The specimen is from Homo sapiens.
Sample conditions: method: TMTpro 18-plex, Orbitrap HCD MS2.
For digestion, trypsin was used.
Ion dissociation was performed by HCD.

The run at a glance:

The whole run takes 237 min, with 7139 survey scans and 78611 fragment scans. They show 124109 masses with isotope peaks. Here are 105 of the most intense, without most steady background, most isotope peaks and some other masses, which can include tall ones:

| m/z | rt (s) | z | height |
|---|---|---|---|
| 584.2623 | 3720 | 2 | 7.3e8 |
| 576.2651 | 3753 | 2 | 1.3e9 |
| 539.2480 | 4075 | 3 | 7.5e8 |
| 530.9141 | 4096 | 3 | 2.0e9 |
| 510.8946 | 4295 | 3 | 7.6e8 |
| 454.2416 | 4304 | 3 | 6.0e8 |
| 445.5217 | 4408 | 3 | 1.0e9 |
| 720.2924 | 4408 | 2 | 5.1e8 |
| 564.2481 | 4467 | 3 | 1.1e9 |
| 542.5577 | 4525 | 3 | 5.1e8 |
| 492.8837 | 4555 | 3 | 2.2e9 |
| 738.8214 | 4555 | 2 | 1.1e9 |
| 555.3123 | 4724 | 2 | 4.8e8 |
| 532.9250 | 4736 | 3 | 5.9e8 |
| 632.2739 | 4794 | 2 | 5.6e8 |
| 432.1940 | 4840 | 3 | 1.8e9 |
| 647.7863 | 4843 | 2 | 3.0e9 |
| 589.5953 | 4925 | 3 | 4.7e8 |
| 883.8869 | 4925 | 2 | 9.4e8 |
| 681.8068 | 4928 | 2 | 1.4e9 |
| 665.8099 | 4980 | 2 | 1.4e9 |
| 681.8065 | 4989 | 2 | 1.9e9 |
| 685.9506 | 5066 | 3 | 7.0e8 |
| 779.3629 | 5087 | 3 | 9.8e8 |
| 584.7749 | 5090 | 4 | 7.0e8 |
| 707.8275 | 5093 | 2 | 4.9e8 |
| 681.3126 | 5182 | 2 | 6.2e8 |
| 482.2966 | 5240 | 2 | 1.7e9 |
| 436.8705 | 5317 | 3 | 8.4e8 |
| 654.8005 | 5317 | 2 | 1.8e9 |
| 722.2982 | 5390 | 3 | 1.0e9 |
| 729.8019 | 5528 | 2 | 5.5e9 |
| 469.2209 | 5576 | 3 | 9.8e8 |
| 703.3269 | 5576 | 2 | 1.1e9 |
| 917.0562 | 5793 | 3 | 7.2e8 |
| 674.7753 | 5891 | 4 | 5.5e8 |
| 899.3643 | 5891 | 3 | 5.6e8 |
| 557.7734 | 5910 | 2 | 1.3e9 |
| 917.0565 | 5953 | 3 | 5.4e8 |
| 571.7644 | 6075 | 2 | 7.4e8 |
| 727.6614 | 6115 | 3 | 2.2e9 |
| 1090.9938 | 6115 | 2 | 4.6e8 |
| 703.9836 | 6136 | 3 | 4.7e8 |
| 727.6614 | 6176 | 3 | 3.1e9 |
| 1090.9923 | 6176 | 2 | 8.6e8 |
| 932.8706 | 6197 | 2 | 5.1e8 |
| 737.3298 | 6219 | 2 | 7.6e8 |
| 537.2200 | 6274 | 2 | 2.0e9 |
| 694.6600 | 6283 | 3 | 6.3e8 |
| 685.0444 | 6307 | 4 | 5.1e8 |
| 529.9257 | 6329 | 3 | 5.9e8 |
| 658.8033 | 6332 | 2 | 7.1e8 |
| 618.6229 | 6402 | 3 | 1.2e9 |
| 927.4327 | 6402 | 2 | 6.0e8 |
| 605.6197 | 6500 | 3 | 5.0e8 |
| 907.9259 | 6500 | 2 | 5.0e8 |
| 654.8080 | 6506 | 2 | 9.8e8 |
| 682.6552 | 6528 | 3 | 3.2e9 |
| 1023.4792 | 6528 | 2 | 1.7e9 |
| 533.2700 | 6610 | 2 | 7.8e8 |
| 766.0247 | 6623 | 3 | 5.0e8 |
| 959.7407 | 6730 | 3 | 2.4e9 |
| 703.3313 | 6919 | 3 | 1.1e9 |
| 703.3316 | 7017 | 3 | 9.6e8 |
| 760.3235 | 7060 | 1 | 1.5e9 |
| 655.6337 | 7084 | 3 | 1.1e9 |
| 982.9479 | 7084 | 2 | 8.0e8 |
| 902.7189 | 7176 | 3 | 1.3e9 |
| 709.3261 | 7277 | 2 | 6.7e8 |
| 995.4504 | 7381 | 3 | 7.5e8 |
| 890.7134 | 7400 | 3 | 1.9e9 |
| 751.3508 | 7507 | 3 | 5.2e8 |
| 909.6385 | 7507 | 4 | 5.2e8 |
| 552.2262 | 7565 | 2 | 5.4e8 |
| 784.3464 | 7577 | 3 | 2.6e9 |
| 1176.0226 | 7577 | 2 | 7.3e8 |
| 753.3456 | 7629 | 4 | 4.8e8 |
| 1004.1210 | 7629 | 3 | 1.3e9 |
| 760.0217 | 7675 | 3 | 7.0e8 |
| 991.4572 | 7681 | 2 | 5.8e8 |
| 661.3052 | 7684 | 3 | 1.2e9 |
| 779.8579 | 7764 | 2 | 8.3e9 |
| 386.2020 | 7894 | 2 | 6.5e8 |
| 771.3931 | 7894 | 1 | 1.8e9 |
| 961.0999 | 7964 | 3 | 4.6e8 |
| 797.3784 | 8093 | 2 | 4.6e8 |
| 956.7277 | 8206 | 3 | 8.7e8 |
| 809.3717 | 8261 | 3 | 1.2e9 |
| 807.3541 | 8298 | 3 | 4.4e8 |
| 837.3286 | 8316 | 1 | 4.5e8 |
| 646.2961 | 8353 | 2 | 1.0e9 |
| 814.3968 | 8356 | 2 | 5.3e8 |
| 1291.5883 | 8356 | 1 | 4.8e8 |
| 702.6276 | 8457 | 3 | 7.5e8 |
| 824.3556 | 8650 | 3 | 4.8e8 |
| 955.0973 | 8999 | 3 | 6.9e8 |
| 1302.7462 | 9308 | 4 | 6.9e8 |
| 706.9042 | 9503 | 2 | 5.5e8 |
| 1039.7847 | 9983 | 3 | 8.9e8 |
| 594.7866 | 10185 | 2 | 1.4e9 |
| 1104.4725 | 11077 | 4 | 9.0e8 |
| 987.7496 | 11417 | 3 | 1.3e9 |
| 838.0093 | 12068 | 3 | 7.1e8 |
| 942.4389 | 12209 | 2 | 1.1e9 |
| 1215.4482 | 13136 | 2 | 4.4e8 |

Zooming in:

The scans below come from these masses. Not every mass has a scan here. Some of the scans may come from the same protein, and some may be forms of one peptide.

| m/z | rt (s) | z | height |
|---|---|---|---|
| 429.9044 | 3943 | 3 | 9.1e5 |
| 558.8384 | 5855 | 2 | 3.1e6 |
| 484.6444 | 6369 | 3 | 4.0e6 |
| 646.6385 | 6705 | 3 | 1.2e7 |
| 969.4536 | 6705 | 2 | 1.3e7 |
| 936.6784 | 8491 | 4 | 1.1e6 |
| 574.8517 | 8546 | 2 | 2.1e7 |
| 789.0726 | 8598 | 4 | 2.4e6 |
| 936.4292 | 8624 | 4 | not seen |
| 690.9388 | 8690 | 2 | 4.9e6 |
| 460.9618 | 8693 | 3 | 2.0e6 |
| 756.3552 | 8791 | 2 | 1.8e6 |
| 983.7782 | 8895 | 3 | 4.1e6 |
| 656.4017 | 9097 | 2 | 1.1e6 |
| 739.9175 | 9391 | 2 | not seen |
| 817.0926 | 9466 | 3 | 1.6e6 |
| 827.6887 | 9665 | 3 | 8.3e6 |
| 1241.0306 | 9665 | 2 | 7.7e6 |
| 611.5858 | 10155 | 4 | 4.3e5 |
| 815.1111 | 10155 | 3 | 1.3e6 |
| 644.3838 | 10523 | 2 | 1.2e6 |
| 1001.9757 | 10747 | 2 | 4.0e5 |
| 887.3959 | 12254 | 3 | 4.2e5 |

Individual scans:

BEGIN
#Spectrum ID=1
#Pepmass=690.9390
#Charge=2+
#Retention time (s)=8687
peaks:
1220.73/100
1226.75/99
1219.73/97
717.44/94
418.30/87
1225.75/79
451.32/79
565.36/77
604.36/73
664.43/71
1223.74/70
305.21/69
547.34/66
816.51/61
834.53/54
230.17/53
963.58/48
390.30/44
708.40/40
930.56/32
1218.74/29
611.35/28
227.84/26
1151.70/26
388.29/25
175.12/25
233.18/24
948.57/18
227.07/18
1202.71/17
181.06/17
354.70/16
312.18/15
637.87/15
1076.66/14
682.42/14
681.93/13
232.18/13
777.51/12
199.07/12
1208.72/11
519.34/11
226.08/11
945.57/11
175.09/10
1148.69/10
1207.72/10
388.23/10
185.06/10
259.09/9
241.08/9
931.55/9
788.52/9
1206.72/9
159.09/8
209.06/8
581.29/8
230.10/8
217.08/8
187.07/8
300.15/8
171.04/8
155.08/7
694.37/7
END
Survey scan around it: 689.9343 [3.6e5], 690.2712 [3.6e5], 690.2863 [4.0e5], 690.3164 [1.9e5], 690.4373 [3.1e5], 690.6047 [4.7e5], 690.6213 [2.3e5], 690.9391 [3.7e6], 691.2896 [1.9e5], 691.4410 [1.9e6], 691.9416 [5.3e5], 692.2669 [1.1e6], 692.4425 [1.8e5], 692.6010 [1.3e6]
Peak identities: 717.44 [b4], 418.30 [b1], 451.32 [y1], 565.36 [y2], 604.36 [b3], 664.43 [y3], 305.21 [cleaved tag], 547.34 [b2], 816.51 [b5], 834.53 [y5], 963.58 [y6], 390.30 [a1], 930.56 [b6], 682.42 [parent-17^2+], 681.93 [parent-18^2+], 777.51 [y4], 519.34 [a2], 945.57 [y6-18], 788.52 [a5], 187.07 [int(EG)], 300.15 [int(EGI)]
Sequences that fit:
  [TMTpro]-LEGIVNK[TMTpro] (prob. 99%)

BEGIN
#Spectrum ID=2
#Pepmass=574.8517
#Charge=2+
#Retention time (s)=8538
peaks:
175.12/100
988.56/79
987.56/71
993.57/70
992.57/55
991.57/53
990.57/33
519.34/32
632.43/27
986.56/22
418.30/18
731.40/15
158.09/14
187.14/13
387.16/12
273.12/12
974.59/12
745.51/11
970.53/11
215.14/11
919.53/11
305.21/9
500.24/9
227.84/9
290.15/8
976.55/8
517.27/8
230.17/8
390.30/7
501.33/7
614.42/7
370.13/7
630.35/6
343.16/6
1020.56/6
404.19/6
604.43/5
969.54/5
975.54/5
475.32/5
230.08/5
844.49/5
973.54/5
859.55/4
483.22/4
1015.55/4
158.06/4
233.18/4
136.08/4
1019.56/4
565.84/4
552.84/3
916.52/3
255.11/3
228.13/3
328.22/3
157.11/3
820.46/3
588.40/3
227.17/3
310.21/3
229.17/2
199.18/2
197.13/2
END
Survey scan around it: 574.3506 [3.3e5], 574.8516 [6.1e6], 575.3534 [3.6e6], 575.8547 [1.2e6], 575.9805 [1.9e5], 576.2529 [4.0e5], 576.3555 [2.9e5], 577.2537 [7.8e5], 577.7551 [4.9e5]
Peak identities: 175.12 [y1], 519.34 [b2], 632.43 [b3], 418.30 [b1], 731.40 [y6], 158.09 [y1-17], 387.16 [y3-17], 273.12 [y2-17], 745.51 [b4], 305.21 [cleaved tag], 500.24 [y4-17], 290.15 [y2], 517.27 [y4], 390.30 [a1], 501.33 [b2-18], 614.42 [b3-18], 630.35 [y5], 343.16 [int(LND)], 404.19 [y3], 604.43 [a3], 859.55 [b5], 565.84 [parent-18^2+], 328.22 [int(TIL)], 157.11 [y1-18], 310.21 [int(TIL-18)]
Sequences that fit:
  [TMTpro]-LTILNDR (prob. 99%)

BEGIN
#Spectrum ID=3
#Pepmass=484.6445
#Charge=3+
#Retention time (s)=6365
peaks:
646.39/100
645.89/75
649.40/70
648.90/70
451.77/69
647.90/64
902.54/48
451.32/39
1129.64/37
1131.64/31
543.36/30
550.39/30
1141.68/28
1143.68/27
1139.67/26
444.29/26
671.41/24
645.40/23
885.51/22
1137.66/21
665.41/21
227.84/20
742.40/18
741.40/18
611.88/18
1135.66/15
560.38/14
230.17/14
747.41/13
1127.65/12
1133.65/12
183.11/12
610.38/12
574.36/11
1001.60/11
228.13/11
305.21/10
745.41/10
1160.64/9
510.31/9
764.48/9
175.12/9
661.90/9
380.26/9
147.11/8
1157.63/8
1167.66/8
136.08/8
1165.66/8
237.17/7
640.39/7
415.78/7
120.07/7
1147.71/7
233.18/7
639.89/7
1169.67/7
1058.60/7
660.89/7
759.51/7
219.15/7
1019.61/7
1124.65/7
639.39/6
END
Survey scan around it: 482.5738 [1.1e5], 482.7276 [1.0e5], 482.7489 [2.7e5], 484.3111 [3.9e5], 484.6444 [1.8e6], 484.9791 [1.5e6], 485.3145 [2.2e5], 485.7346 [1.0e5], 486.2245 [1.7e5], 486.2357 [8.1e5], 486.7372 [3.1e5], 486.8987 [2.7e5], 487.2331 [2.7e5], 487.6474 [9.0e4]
Peak identities: 451.77 [b5^2+], 902.54 [b5], 451.32 [y1], 543.36 [b2-17], 550.39 [y2], 671.41 [b3-17], 885.51 [b5-17], 665.41 [y3], 560.38 [b2], 1001.60 [b6], 305.21 [cleaved tag], 764.48 [y4]
Sequences that fit:
  [TMTpro]-RVQVDVK[TMTpro] (prob. 99%)

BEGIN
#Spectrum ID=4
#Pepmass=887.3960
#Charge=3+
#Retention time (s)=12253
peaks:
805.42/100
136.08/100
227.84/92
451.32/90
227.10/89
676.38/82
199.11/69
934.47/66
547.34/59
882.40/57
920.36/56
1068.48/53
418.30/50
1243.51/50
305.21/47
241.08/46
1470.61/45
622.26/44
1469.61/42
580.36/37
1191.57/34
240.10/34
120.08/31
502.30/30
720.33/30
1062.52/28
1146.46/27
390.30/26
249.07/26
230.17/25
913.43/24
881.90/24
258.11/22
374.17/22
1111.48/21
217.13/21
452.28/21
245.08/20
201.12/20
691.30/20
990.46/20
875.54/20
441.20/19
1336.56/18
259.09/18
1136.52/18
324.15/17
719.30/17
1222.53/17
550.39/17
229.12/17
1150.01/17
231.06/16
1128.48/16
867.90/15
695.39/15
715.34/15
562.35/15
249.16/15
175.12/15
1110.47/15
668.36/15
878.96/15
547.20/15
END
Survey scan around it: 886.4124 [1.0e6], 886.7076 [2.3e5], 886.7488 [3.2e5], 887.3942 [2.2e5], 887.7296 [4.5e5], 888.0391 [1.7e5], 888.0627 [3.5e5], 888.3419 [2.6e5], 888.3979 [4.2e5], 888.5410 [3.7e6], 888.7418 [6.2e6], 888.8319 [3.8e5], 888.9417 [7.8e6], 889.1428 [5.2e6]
Peak identities: no assignments
Sequences that fit: no confident match

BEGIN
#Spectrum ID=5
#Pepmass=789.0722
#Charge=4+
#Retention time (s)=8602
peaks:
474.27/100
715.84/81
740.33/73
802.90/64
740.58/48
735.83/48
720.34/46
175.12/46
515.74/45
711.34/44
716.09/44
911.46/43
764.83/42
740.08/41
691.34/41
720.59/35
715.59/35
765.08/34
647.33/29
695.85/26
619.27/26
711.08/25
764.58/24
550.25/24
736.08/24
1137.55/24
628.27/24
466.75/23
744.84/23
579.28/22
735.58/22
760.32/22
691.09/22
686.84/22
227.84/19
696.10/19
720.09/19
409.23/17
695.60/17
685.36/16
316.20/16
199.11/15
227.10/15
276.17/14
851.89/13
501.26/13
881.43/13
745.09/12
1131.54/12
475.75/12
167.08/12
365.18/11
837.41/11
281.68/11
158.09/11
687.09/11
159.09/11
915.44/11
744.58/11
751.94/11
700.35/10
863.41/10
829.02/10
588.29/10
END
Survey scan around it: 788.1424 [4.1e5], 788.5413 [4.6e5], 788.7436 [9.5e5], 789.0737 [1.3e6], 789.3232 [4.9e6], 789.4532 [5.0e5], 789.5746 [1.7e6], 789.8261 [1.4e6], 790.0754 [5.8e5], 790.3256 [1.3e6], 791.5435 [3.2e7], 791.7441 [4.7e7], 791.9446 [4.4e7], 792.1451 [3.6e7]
Peak identities: 474.27 [y4], 802.90 [y15-98^2+], 175.12 [y1], 515.74 [b5^2+], 911.46 [y9-98], 764.83 [parent-98^4+ isotope], 765.08 [parent-98^4+ 2nd isotope], 647.33 [y12-98^2+], 764.58 [parent-98^4+], 550.25 [b6-98^2+], 1137.55 [y11-98], 466.75 [b5-98^2+], 409.23 [b4-98^2+], 685.36 [y7-98], 316.20 [b3-98^2+], 276.17 [y2], 851.89 [y15^2+], 365.18 [b3^2+], 281.68 [b2^2+], 158.09 [y1-17], 159.09 [Imm-W], 915.44 [b4]
Sequences that fit:
  [TMTpro]-TRS[Phospho]WDS[Phospho]SS[Phospho]PVDRPEPEAAS[Phospho]PTTR (prob. 65%)
  [TMTpro]-T[Phospho]RSWDS[Phospho]SS[Phospho]PVDRPEPEAAS[Phospho]PTTR (prob. 20%)
  something else (prob. 15%)
The fragments leave the site open.

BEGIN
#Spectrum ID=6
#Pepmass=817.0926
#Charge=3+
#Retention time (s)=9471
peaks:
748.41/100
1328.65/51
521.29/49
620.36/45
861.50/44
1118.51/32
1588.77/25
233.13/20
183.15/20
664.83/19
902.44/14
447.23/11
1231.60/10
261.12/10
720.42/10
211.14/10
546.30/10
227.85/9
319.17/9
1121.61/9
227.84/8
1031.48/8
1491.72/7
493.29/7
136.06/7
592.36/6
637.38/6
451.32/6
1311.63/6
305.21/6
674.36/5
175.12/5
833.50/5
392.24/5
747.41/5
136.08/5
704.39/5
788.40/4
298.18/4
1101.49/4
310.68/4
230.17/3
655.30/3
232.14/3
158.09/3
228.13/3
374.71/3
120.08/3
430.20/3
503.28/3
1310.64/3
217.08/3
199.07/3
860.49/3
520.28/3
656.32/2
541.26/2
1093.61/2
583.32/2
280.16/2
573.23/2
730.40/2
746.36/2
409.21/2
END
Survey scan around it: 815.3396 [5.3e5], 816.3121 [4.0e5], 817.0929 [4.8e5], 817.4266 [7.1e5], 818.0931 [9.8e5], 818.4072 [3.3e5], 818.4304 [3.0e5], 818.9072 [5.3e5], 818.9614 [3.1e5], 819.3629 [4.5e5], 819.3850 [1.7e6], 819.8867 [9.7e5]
Peak identities: 748.41 [b4], 1328.65 [y12], 521.29 [b2], 620.36 [b3], 861.50 [b5], 1118.51 [y10], 1588.77 [y14], 233.13 [int(PY-28)], 183.15 [int(IP-28)], 664.83 [y12^2+], 902.44 [y8], 447.23 [y4], 1231.60 [y11], 261.12 [int(PY)], 720.42 [a4], 211.14 [int(IP)], 546.30 [y5], 319.17 [y3], 1121.61 [b7], 1031.48 [y9], 1491.72 [y13], 493.29 [a2], 592.36 [a3], 1311.63 [y12-17], 305.21 [cleaved tag], 674.36 [y6], 175.12 [y1], 833.50 [a5], 392.24 [b1], 136.08 [Imm-Y], 788.40 [y7], 298.18 [int(PLS)], 1101.49 [y10-17], 655.30 [int(PLSENN)], 232.14 [y2], 158.09 [y1-17], 228.13 [int(VQ)], 430.20 [y4-17], 503.28 [b2-18], 1310.64 [y12-18], 217.08 [int(SE)], 199.07 [int(SE-18)], 656.32 [y12-17^2+], 541.26 [int(PLSEN)], 1093.61 [a7], 280.16 [int(PLS-18)], 730.40 [b4-18], 746.36 [y13^2+]
Sequences that fit:
  [TMTpro]-SEVQIPYPLSENNQVQSGR (prob. 99%)

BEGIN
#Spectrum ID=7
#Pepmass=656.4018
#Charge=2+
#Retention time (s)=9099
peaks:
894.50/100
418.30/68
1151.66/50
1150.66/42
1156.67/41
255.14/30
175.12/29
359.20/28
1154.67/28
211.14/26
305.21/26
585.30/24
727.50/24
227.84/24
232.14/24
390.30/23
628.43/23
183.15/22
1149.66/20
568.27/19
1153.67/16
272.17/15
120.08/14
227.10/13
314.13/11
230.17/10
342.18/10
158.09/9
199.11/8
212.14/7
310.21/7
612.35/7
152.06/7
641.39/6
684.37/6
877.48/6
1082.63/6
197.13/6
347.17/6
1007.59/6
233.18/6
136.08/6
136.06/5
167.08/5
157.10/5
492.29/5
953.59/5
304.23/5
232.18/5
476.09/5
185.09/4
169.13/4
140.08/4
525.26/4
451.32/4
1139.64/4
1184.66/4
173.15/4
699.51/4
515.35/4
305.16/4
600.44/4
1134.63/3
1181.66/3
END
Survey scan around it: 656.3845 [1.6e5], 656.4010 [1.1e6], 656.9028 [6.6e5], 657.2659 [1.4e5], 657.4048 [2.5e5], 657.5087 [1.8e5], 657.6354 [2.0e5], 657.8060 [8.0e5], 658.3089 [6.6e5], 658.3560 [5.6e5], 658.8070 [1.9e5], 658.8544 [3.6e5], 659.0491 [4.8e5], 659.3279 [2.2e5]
Peak identities: 894.50 [y8], 418.30 [b1], 255.14 [y2-17], 175.12 [y1], 359.20 [y3], 211.14 [int(PL)], 305.21 [cleaved tag], 585.30 [y5], 727.50 [b4], 390.30 [a1], 628.43 [b3], 183.15 [int(PL-28)], 568.27 [y5-17], 272.17 [y2], 227.10 [int(PE)], 314.13 [int(PES)], 342.18 [y3-17], 158.09 [y1-17], 199.11 [int(PE-28)], 310.21 [int(PLV)], 684.37 [y6], 877.48 [y8-17], 197.13 [int(VP)], 167.08 [int(SP-18)], 157.10 [int(SP-28)], 953.59 [b6], 185.09 [int(SP)], 169.13 [int(VP-28)], 699.51 [a4], 515.35 [b2], 600.44 [a3]
Sequences that fit:
  [TMTpro]-LPLVPESPR (prob. 99%)

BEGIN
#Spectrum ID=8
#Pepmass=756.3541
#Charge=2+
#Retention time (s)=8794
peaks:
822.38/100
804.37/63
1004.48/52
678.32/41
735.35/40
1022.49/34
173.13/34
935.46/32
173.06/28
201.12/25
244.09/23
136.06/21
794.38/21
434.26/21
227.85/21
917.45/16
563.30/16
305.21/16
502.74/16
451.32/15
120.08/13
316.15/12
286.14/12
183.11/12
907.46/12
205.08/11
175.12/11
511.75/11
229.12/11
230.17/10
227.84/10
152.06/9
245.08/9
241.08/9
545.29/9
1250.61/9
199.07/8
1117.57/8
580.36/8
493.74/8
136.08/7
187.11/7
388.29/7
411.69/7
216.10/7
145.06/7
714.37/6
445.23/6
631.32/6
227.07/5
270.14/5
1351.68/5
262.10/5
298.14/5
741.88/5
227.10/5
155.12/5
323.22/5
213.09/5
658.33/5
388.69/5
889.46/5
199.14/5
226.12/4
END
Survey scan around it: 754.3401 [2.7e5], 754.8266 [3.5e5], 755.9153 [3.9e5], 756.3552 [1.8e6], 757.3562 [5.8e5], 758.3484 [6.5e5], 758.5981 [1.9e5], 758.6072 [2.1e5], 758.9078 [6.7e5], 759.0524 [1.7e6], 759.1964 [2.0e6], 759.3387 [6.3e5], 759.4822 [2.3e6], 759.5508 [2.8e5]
Peak identities: 822.38 [b5], 804.37 [b5-18], 1004.48 [b7-18], 678.32 [b3], 735.35 [b4], 1022.49 [b7], 173.13 [int(SL-28)], 935.46 [b6], 173.06 [int(DG)], 201.12 [int(SL)], 244.09 [y3-18], 794.38 [a5], 434.26 [b1], 917.45 [b6-18], 563.30 [b2], 305.21 [cleaved tag], 316.15 [int(SLD)], 286.14 [int(LDG)], 183.11 [int(SL-18)], 907.46 [a6], 205.08 [y2], 229.12 [int(LD)], 245.08 [int(ED)], 545.29 [b2-18], 1250.61 [b9], 1117.57 [b8-18], 145.06 [int(GS)], 227.07 [int(ED-18)], 262.10 [y3], 298.14 [int(SLD-18)]
Sequences that fit:
  [TMTpro]-EEDGSLSLDGAD (prob. 99%)

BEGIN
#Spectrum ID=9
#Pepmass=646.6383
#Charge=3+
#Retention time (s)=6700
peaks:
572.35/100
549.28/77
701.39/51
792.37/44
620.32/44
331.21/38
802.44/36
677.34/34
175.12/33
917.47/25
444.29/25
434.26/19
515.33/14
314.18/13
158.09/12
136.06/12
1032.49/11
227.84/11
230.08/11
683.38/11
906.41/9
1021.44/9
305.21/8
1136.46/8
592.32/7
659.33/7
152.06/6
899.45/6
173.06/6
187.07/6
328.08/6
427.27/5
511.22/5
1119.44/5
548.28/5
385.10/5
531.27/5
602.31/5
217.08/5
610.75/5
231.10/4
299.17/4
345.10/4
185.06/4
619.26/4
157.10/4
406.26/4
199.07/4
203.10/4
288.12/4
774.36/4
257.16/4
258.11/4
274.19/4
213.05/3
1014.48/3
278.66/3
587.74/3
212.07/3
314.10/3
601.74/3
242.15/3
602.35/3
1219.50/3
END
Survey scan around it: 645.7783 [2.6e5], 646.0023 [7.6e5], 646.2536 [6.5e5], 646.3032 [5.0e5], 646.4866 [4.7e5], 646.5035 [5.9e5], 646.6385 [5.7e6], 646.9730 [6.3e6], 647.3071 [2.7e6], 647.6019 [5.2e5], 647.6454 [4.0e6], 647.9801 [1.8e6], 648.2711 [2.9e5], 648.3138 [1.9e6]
Peak identities: 572.35 [y6], 549.28 [b2], 701.39 [y7], 792.37 [b5], 620.32 [b3], 331.21 [y3], 802.44 [y8], 677.34 [b4], 175.12 [y1], 917.47 [y9], 444.29 [y4], 434.26 [b1], 515.33 [y5], 314.18 [y3-17], 158.09 [y1-17], 1032.49 [y10], 230.08 [int(DN)], 683.38 [y7-18], 906.41 [b6], 1021.44 [b7], 305.21 [cleaved tag], 1136.46 [b8], 592.32 [a3], 659.33 [b4-18], 899.45 [y9-18], 173.06 [int(GD)], 187.07 [int(DA)], 427.27 [y4-17], 1119.44 [b8-17], 531.27 [b2-18], 602.31 [b3-18], 217.08 [int(DT)], 231.10 [int(TE)], 299.17 [int(GAIG)], 345.10 [int(DND)], 157.10 [int(GV)], 406.26 [a1], 199.07 [int(DT-18)], 203.10 [int(TE-28)], 288.12 [int(TEG)], 774.36 [b5-18], 257.16 [y2-17], 258.11 [int(EGA)], 274.19 [y2], 1014.48 [y10-18], 242.15 [int(GAI)], 1219.50 [b9-18]
Sequences that fit:
  [TMTpro]-EDAGDNDDTEGAIGVR (prob. 99%)

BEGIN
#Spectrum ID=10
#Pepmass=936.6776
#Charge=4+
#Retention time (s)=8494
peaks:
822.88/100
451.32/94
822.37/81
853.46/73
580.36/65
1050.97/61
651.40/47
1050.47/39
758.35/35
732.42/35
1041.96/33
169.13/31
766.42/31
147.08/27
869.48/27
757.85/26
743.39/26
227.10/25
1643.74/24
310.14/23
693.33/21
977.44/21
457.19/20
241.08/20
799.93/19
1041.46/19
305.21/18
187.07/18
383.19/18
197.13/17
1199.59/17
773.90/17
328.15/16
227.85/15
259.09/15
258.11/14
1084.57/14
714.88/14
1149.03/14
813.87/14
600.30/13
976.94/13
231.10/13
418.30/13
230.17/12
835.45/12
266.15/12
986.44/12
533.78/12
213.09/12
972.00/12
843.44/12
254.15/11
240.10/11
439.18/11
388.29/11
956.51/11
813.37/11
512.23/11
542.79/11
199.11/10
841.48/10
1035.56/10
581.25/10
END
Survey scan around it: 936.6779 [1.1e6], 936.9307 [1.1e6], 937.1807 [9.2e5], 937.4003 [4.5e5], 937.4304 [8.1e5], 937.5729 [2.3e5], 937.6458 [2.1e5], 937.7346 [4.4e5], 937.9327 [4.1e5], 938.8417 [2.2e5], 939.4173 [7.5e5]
Peak identities: 822.88 [b12^2+ isotope], 451.32 [y1], 822.37 [b12^2+], 853.46 [y5], 580.36 [y2], 1050.97 [y16^2+], 651.40 [y3], 1050.47 [b16^2+], 758.35 [b11^2+ isotope], 732.42 [b4], 1041.96 [b16-17^2+], 169.13 [int(PV-28)], 766.42 [y4], 869.48 [b5], 757.85 [b11^2+], 227.10 [int(EP)], 1643.74 [b12], 310.14 [int(PET-18)], 693.33 [b10^2+], 977.44 [b15-17^2+], 457.19 [int(EPET)], 241.08 [int(EE-18)], 1041.46 [b16-18^2+], 305.21 [cleaved tag], 187.07 [int(GE)], 383.19 [int(EPVG)], 197.13 [int(PV)], 1199.59 [b8], 773.90 [y12-98^2+], 328.15 [int(PET)], 259.09 [int(EE)], 1084.57 [b7], 813.87 [b12-18^2+ isotope], 600.30 [b8^2+], 976.94 [b15-18^2+], 231.10 [int(ET)], 418.30 [b1], 835.45 [y5-18], 533.78 [b7-18^2+], 213.09 [int(ET-18)], 254.15 [int(PVG)], 956.51 [b6], 813.37 [b12-18^2+], 512.23 [int(PVGEE)], 542.79 [b7^2+], 199.11 [int(EP-28)], 841.48 [a5], 1035.56 [y7-98]
Sequences that fit:
  [TMTpro]-LQGEHSQN[Deamidated]GEEEPETEPVGEES[Phospho]ISDAEK[TMTpro] (prob. 90%)

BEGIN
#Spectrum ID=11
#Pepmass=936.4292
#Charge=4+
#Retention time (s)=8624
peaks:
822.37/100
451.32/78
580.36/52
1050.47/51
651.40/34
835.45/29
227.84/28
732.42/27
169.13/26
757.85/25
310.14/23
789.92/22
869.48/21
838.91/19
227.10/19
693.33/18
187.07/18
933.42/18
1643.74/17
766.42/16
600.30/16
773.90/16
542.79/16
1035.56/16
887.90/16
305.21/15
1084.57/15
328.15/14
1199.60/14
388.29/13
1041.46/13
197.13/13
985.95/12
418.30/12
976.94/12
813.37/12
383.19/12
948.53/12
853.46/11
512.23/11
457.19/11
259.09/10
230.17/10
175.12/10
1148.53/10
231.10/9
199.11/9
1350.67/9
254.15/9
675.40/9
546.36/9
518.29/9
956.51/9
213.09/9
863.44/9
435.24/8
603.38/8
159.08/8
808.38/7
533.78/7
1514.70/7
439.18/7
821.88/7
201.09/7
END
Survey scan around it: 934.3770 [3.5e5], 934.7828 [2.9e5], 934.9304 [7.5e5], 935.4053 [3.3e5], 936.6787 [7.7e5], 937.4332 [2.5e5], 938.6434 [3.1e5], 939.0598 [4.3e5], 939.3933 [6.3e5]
Compared with scan 10, the neutral mass is about 0.99 Da lighter. The peaks in common include scan 10's b5, b6, b7, b7^2+, y1, y2, y3 and y4. Shifted by that mass, divided by the ion's charge: that scan's b12^2+ to 821.88.
Peak identities: 451.32 [y1], 580.36 [y2], 651.40 [y3], 835.45 [y5-98], 732.42 [b4], 169.13 [int(PV-28)], 310.14 [int(PET-18)], 869.48 [b5], 227.10 [int(EP)], 187.07 [int(GE)], 933.42 [y5], 766.42 [y4], 773.90 [y12-98^2+], 542.79 [b7^2+], 1035.56 [y7-98], 305.21 [cleaved tag], 1084.57 [b7], 328.15 [int(PET)], 1041.46 [b16-17^2+], 197.13 [int(PV)], 418.30 [b1], 976.94 [b15-17^2+], 813.37 [b12-17^2+], 383.19 [int(EPVG)], 948.53 [y6-98], 512.23 [int(PVGEE)], 457.19 [int(EPET)], 259.09 [int(EE)], 231.10 [int(ET)], 199.11 [int(EP-28)], 1350.67 [y10-98], 254.15 [int(PVG)], 546.36 [b2], 518.29 [y7-98^2+], 956.51 [b6], 213.09 [int(ET-18)], 435.24 [b5^2+], 603.38 [b3], 159.08 [int(GE-28)], 533.78 [b7-18^2+], 821.88 [b12^2+], 201.09 [int(AE)]
Sequences that fit:
  [TMTpro]-LQGEHSQNGEEEPETEPVGEESIS[Phospho]DAEK[TMTpro] (prob. 95%)

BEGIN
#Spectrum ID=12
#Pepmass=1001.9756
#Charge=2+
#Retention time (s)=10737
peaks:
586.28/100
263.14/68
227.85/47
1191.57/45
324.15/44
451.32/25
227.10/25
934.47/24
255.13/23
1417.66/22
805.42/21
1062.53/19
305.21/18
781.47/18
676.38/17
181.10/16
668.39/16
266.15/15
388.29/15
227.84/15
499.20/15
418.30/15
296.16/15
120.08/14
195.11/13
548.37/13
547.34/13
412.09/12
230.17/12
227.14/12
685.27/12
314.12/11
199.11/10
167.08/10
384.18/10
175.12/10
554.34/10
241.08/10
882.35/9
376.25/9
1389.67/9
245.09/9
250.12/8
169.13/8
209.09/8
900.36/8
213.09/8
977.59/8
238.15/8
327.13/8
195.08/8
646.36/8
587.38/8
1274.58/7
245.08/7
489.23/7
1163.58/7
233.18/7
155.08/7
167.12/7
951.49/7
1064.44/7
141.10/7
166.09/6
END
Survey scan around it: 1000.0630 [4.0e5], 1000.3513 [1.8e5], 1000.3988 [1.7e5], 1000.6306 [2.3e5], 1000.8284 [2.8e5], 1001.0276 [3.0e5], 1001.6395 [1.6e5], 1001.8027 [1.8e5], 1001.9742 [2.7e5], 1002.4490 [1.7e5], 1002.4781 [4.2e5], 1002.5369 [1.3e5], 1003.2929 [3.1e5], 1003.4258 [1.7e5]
Peak identities: 586.28 [y5], 263.14 [y2], 1191.57 [b7], 324.15 [int(PEP)], 934.47 [b5], 1417.66 [b9], 805.42 [b4], 1062.53 [b6], 305.21 [cleaved tag], 676.38 [b3], 418.30 [b1], 120.08 [Imm-F], 547.34 [b2], 1389.67 [a9], 489.23 [y4], 1163.58 [a7], 166.09 [y1]
Sequences that fit:
  [TMTpro]-IEEEEQEPEPPEPF (prob. 99%)

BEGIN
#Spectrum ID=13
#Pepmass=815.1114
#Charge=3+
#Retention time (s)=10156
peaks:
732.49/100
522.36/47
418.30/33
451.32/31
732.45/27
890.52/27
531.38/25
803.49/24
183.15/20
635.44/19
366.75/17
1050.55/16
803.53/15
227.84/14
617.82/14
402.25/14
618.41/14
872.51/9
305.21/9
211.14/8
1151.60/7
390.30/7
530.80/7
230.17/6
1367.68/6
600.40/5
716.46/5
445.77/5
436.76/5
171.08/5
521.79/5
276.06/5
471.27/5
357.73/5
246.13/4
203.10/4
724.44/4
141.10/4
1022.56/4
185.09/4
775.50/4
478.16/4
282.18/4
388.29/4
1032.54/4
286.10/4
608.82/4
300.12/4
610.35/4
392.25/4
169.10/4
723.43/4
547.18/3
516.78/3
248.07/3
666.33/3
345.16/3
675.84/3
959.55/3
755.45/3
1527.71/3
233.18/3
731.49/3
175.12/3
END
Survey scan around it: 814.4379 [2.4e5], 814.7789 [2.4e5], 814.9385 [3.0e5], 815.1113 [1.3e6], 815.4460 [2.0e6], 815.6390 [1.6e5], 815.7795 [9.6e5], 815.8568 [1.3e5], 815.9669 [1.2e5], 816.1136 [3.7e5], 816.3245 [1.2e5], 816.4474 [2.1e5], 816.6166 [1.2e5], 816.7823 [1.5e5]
Peak identities: 732.49 [y4], 522.36 [y2], 418.30 [b1], 451.32 [y1], 732.45 [b4], 890.52 [b6], 531.38 [b2], 803.49 [b5], 183.15 [int(PL-28)], 635.44 [y3], 366.75 [y4^2+], 1050.55 [b7], 803.53 [y5], 618.41 [b3], 872.51 [b6-18], 305.21 [cleaved tag], 211.14 [int(PL)], 1151.60 [b8], 390.30 [a1], 1367.68 [b10], 600.40 [b3-18], 276.06 [int(N[Deamidated]C[Carbamidomethyl])], 203.10 [int(TT)], 141.10 [int(AP-28)], 1022.56 [a7], 185.09 [int(TT-18)], 775.50 [a5], 478.16 [int(C[Carbamidomethyl]TTN[Deamidated])], 282.18 [int(LAP)], 1032.54 [b7-18], 169.10 [int(AP)], 248.07 [int(SC[Carbamidomethyl])], 345.16 [int(C[Carbamidomethyl]LA)], 1527.71 [b11]
Sequences that fit:
  [TMTpro]-IISNASC[Carbamidomethyl]TTN[Deamidated]C[Carbamidomethyl]LAPLAK[TMTpro] (prob. 98%)

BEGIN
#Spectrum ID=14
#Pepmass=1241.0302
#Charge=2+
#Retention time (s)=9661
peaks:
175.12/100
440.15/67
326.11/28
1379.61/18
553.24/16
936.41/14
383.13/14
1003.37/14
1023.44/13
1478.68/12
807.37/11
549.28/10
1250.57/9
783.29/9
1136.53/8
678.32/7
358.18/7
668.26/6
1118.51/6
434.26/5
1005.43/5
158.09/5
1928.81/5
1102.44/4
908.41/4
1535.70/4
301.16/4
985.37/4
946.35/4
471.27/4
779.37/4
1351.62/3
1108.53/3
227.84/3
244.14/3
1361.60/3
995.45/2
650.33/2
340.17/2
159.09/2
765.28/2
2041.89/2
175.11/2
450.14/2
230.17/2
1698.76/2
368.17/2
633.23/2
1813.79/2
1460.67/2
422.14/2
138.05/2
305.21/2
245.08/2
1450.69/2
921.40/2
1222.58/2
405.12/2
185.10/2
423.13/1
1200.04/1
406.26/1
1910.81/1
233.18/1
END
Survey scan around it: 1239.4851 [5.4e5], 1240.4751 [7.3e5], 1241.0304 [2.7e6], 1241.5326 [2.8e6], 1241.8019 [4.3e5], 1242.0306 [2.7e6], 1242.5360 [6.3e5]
Peak identities: 175.12 [y1], 440.15 [y4], 326.11 [y2], 1379.61 [b9], 553.24 [y5], 936.41 [b5], 383.13 [y3], 1003.37 [y9], 1023.44 [b6], 1478.68 [b10], 807.37 [b4], 549.28 [b2], 1250.57 [b8], 783.29 [y7], 1136.53 [b7], 678.32 [b3], 668.26 [y6], 1118.51 [b7-18], 434.26 [b1], 1005.43 [b6-18], 158.09 [y1-17], 1928.81 [b14], 1102.44 [y10], 908.41 [a5], 1535.70 [b11], 985.37 [y9-18], 946.35 [y8], 779.37 [a4], 1351.62 [a9], 1108.53 [a7], 1361.60 [b9-18], 995.45 [a6], 650.33 [a3], 765.28 [y7-18], 2041.89 [b15], 1698.76 [b12], 1813.79 [b13], 1460.67 [b10-18], 422.14 [y4-18], 305.21 [cleaved tag], 245.08 [int(DE)], 1450.69 [a10], 1222.58 [a8], 423.13 [y4-17], 406.26 [a1], 1910.81 [b14-18]
Sequences that fit:
  [TMTpro]-EDEEESLNEVGYDDIGGC[Trioxidation]R (prob. 90%)

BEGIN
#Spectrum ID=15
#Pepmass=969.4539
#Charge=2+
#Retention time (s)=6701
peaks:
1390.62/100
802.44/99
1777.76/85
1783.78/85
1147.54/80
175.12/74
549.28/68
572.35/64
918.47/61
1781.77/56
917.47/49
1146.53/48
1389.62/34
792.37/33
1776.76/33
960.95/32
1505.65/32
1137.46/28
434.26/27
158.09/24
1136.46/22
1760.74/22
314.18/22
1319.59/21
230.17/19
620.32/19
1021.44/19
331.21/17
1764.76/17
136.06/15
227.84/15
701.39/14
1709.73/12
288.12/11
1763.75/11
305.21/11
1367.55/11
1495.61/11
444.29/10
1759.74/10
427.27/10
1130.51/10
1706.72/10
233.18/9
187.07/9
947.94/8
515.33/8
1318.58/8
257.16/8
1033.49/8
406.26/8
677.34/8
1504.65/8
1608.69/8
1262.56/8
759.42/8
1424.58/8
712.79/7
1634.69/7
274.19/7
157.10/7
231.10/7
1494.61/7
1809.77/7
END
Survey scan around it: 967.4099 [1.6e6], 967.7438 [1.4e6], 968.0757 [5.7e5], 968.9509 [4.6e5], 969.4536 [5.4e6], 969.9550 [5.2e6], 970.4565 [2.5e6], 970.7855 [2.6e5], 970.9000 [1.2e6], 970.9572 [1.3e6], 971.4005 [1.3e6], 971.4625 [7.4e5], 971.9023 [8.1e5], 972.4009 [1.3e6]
The same neutral mass as scan 9, at another charge and at about the same time. The peaks in common include that scan's y2, y3, y4, y5, y6, y7, y8 and y9.
Peak identities: 802.44 [y8], 175.12 [y1], 549.28 [b2], 572.35 [y6], 917.47 [y9], 1146.53 [y11], 1389.62 [y14], 792.37 [b5], 1137.46 [b8 isotope], 434.26 [b1], 158.09 [y1-17], 1136.46 [b8], 314.18 [y3-17], 620.32 [b3], 1021.44 [b7], 331.21 [y3], 701.39 [y7], 288.12 [int(TEG)], 305.21 [cleaved tag], 1495.61 [b12 isotope], 444.29 [y4], 427.27 [y4-17], 187.07 [int(DA)], 515.33 [y5], 1318.58 [y13], 257.16 [y2-17], 406.26 [a1], 677.34 [b4], 1504.65 [y15], 274.19 [y2], 157.10 [int(GV)], 231.10 [int(TE)], 1494.61 [b12]
Sequences that fit:
  [TMTpro]-EDAGDNDDTEGAIGVR (prob. 99%)

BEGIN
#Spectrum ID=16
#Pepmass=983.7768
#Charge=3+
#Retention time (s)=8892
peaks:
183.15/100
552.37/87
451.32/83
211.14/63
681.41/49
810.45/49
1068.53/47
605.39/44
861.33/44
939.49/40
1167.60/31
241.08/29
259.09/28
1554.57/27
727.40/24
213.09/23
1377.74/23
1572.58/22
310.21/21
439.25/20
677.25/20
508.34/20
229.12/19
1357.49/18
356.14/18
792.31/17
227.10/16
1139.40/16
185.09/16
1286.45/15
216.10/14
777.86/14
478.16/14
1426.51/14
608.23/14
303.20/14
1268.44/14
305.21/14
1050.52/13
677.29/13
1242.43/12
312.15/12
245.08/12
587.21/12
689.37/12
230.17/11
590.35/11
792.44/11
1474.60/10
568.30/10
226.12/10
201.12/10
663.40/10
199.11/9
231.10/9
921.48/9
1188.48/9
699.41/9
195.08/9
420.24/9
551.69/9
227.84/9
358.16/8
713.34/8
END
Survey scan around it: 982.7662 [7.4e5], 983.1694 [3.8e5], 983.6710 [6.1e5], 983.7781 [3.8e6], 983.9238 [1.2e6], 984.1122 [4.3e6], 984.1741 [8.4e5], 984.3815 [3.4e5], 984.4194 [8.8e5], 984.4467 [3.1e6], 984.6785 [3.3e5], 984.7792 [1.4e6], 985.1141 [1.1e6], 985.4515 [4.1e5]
Peak identities: 183.15 [int(PI-28)], 552.37 [y2], 451.32 [y1], 211.14 [int(PI)], 681.41 [y3], 810.45 [y4], 1068.53 [y6], 861.33 [b8-98], 939.49 [y5], 1167.60 [y7], 241.08 [int(EE-18)], 259.09 [int(EE)], 1554.57 [b14-18], 213.09 [int(TE-18)], 1377.74 [y9], 1572.58 [b14], 310.21 [int(PIV)], 439.25 [int(PIVE)], 229.12 [int(VE)], 1357.49 [b12], 356.14 [int(PEE)], 792.31 [b7], 227.10 [int(PE)], 1139.40 [b10-18], 185.09 [b2], 1286.45 [b11], 216.10 [int(SQ)], 1426.51 [b13-18], 608.23 [int(PEEHD)], 1268.44 [b11-18], 305.21 [cleaved tag], 1050.52 [y6-18], 677.29 [b6], 689.37 [y9^2+], 792.44 [y4-18], 1474.60 [b14-98], 568.30 [int(PIVEE)], 226.12 [int(QP)], 201.12 [int(VE-28)], 663.40 [y3-18], 199.11 [int(PT)], 231.10 [int(TE)], 921.48 [y5-18], 1188.48 [b11-98], 358.16 [int(VEE)]
Sequences that fit:
  [Acetyl]-AAPEEHDS[Phospho]PTEASQPIVEEEETK[TMTpro] (prob. 98%)

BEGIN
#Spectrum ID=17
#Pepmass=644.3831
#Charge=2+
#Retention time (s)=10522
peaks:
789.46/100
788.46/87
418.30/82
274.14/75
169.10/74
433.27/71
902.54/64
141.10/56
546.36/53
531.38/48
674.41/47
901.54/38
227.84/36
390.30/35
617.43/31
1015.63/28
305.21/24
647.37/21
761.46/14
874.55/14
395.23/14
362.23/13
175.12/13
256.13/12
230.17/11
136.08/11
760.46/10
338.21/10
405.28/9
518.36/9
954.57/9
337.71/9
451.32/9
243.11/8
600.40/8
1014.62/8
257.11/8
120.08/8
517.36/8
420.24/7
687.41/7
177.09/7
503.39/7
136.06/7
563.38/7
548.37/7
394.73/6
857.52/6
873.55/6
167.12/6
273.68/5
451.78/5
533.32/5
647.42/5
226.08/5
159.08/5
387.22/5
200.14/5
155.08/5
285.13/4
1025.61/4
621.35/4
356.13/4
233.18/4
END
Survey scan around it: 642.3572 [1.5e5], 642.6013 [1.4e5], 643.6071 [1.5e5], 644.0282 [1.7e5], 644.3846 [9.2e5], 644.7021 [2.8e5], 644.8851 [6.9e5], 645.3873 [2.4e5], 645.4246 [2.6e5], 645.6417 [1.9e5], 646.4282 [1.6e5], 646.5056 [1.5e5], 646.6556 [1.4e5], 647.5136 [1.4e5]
Peak identities: 788.46 [b5], 274.14 [y3], 433.27 [b2], 546.36 [b3], 674.41 [b4], 901.54 [b6], 305.21 [cleaved tag], 362.23 [b1], 256.13 [y3-18], 405.28 [a2], 518.36 [a3], 1014.62 [b7], 177.09 [y2], 873.55 [a6], 159.08 [y2-18], 387.22 [y4]
Sequences that fit:
  [TMTpro]-GALQNIIPAS (prob. 99%)

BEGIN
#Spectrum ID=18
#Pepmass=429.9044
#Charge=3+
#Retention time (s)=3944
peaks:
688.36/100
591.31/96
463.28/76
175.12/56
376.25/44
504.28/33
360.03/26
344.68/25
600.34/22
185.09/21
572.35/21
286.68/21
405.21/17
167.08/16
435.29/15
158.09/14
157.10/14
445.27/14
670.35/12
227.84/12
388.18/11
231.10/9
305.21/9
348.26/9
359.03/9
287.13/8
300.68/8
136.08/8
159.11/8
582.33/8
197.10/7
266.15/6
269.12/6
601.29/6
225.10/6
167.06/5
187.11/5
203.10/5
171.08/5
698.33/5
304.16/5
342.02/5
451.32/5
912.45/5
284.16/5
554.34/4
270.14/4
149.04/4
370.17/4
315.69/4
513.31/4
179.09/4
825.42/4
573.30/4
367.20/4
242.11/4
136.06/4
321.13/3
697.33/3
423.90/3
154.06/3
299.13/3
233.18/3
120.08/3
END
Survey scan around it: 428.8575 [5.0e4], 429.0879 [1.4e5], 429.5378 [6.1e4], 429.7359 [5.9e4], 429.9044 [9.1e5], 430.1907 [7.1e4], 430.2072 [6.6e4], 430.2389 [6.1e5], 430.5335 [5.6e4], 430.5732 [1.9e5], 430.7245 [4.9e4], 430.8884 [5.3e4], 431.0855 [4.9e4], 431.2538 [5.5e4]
Peak identities: 688.36 [y6], 591.31 [y5], 463.28 [b2], 175.12 [y1], 376.25 [b1], 504.28 [y4], 344.68 [y6^2+], 600.34 [b3], 185.09 [int(PS)], 572.35 [a3], 405.21 [y3], 167.08 [int(PS-18)], 435.29 [a2], 158.09 [y1-17], 157.10 [int(PS-28)], 445.27 [b2-18], 670.35 [y6-18], 388.18 [y3-17], 231.10 [int(TE)], 305.21 [cleaved tag], 348.26 [a1], 287.13 [y2-17], 300.68 [b3^2+], 159.11 [int(SV-28)], 582.33 [b3-18], 197.10 [int(SH-28)], 266.15 [int(PSV-18)], 225.10 [int(SH)], 187.11 [int(SV)], 203.10 [int(TE-28)], 304.16 [y2], 912.45 [y8], 284.16 [int(PSV)], 825.42 [y7], 573.30 [y5-18], 423.90 [parent-18^3+]
Sequences that fit:
  [TMTpro]-ASHPSVTER (prob. 99%)

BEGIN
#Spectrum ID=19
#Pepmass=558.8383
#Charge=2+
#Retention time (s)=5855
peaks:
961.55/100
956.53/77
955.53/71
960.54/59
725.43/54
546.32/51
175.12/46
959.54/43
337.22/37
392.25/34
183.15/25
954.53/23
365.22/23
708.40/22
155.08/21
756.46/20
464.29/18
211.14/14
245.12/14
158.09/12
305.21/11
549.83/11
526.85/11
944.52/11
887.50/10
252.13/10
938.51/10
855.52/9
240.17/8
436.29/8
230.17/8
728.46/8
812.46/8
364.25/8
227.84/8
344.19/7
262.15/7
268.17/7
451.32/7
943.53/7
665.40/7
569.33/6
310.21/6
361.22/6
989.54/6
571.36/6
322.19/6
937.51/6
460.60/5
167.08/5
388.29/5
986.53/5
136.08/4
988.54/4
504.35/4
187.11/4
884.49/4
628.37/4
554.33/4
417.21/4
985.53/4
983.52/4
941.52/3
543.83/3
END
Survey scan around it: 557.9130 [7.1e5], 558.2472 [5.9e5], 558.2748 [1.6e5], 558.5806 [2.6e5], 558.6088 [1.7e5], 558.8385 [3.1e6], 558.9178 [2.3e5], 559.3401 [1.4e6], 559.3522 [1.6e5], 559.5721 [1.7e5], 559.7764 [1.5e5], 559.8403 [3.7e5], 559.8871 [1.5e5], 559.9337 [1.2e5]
Peak identities: 725.43 [y7], 546.32 [b3], 175.12 [y1], 392.25 [b1], 365.22 [int(PGPI)], 708.40 [y7-17], 756.46 [b5], 464.29 [int(PGPIV)], 245.12 [y2-17], 158.09 [y1-17], 305.21 [cleaved tag], 549.83 [parent-18^2+], 252.13 [int(PGP)], 855.52 [b6], 728.46 [a5], 364.25 [a1], 344.19 [y3-17], 262.15 [y2], 268.17 [int(GPI)], 310.21 [int(PIV)], 361.22 [y3], 571.36 [y5], 628.37 [y6], 554.33 [y5-17]
Sequences that fit:
  [TMTpro]-SPGPIVSR (prob. 99%)

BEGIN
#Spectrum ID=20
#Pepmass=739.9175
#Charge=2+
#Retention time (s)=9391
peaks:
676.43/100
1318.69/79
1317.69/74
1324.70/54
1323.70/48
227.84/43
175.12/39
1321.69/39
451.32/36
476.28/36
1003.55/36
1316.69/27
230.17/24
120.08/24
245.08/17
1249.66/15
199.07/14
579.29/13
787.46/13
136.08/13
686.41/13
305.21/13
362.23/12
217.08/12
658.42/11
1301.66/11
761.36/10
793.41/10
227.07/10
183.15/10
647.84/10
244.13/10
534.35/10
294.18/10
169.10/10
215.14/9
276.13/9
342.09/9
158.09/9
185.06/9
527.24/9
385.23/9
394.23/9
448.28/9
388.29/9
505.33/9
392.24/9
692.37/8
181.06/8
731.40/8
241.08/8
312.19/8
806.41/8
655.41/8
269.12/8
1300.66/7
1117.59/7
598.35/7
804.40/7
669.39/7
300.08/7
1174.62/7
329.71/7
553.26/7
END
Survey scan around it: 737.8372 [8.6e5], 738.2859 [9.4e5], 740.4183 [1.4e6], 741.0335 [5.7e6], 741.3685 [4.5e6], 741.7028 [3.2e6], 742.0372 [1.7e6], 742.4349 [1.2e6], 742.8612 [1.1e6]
Peak identities: 175.12 [y1], 476.28 [b2], 1003.55 [y8], 120.08 [Imm-F], 579.29 [y4], 787.46 [b5], 686.41 [b4], 305.21 [cleaved tag], 362.23 [b1], 658.42 [a4], 793.41 [y6], 294.18 [int(PIT-18)], 158.09 [y1-17], 448.28 [a2], 692.37 [y5], 731.40 [parent-17^2+], 312.19 [int(PIT)], 1117.59 [y9], 669.39 [b4-17]
Sequences that fit:
  [TMTpro]-GNPITIFQER (prob. 99%)

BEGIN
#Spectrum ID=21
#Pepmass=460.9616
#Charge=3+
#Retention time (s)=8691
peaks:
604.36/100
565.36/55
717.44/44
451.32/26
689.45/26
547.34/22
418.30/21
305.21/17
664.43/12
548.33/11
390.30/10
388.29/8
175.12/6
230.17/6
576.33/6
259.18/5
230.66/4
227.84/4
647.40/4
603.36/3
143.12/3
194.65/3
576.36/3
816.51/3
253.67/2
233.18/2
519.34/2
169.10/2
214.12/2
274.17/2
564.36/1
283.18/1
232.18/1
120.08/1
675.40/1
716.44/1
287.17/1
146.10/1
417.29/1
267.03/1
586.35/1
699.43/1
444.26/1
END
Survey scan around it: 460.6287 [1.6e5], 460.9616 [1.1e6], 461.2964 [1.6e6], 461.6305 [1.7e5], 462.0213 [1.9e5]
Same neutral mass as scan 1, in a different charge state and at about the same time. Recurring here: scan 1's b1, b2, b3, b4, b5, y1, y2 and y3.
Peak identities: 604.36 [b3], 565.36 [y2], 717.44 [b4], 451.32 [y1], 689.45 [a4], 547.34 [b2], 418.30 [b1], 305.21 [cleaved tag], 664.43 [y3], 548.33 [y2-17], 390.30 [a1], 647.40 [y3-17], 576.36 [a3], 816.51 [b5], 519.34 [a2], 214.12 [int(VN)], 283.18 [y2^2+], 586.35 [b3-18], 699.43 [b4-18]
Sequences that fit:
  [TMTpro]-LEGIVNK[TMTpro] (prob. 99%)

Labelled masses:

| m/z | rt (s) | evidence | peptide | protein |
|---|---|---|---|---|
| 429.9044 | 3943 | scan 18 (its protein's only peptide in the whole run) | [TMTpro]-ASHPSVTER | MOGS (rests on one peptide) |
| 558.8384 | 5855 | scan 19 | [TMTpro]-SPGPIVSR | ZC3HC1 |
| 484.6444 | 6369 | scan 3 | [TMTpro]-RVQVDVK[TMTpro] | TRIM28 |
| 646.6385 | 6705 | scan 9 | [TMTpro]-EDAGDNDDTEGAIGVR | DDX47 |
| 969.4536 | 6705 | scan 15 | [TMTpro]-EDAGDNDDTEGAIGVR | DDX47 |
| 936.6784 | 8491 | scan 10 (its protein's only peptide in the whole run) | [TMTpro]-LQGEHSQN[Deamidated]GEEEPETEPVGEES[Phospho]ISDAEK[TMTpro] | RILPL1 (rests on one peptide) |
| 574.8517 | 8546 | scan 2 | [TMTpro]-LTILNDR | NCKAP1 (or a close relative) |
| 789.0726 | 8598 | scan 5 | [TMTpro]-TRS[Phospho]WDS[Phospho]SS[Phospho]PVDRPEPEAAS[Phospho]PTTR (site uncertain) | ZC3HC1 |
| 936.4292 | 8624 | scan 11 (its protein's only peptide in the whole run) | [TMTpro]-LQGEHSQNGEEEPETEPVGEESIS[Phospho]DAEK[TMTpro] | RILPL1 (rests on one peptide) |
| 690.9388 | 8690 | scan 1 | [TMTpro]-LEGIVNK[TMTpro] | PSMD1 |
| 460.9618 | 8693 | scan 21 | [TMTpro]-LEGIVNK[TMTpro] | PSMD1 |
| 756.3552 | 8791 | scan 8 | [TMTpro]-EEDGSLSLDGAD | TRIM28 |
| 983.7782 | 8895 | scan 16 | [Acetyl]-AAPEEHDS[Phospho]PTEASQPIVEEEETK[TMTpro] | DDX47 |
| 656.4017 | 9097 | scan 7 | [TMTpro]-LPLVPESPR | ZC3HC1 |
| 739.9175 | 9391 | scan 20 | [TMTpro]-GNPITIFQER | GAPDH |
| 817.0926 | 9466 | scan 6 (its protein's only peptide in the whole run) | [TMTpro]-SEVQIPYPLSENNQVQSGR | SQLE (rests on one peptide) |
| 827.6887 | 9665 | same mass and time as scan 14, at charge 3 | [TMTpro]-EDEEESLNEVGYDDIGGC[Trioxidation]R | VCP |
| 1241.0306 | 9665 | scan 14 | [TMTpro]-EDEEESLNEVGYDDIGGC[Trioxidation]R | VCP |
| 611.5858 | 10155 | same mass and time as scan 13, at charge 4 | [TMTpro]-IISNASC[Carbamidomethyl]TTN[Deamidated]C[Carbamidomethyl]LAPLAK[TMTpro] | GAPDH |
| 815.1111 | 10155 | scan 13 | [TMTpro]-IISNASC[Carbamidomethyl]TTN[Deamidated]C[Carbamidomethyl]LAPLAK[TMTpro] | GAPDH |
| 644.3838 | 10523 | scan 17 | [TMTpro]-GALQNIIPAS | GAPDH |
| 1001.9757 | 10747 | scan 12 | [TMTpro]-IEEEEQEPEPPEPF | PSMD1 |
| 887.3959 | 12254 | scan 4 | unassigned | - |

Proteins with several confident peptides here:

- Scans 1, 12 and 21: 2 peptides of 26S proteasome non-ATPase regulatory subunit 1 (PSMD1, Q99460). These scans cover residues 130-136 and 935-948 of its 953 residues.
- Scans 3 and 8: 2 peptides of Transcription intermediary factor 1-beta (TRIM28, Q13263). These scans cover residues 290-296 and 677-688 of its 835 residues.
- Scans 5, 7 and 19: 3 peptides of Zinc finger C3HC-type protein 1 (ZC3HC1, Q86WB0). These scans cover residues 315-323 and 344-374 of its 502 residues.
- Scans 9, 15 and 16: 2 peptides of Probable ATP-dependent RNA helicase DDX47 (DDX47, Q9H0S4). These scans cover residues 2-24 and 426-441 of its 455 residues.
- Scans 13, 17 and 20: 3 peptides of Glyceraldehyde-3-phosphate dehydrogenase (GAPDH, P04406). These scans cover residues 71-80, 146-162 and 201-210 of its 335 residues.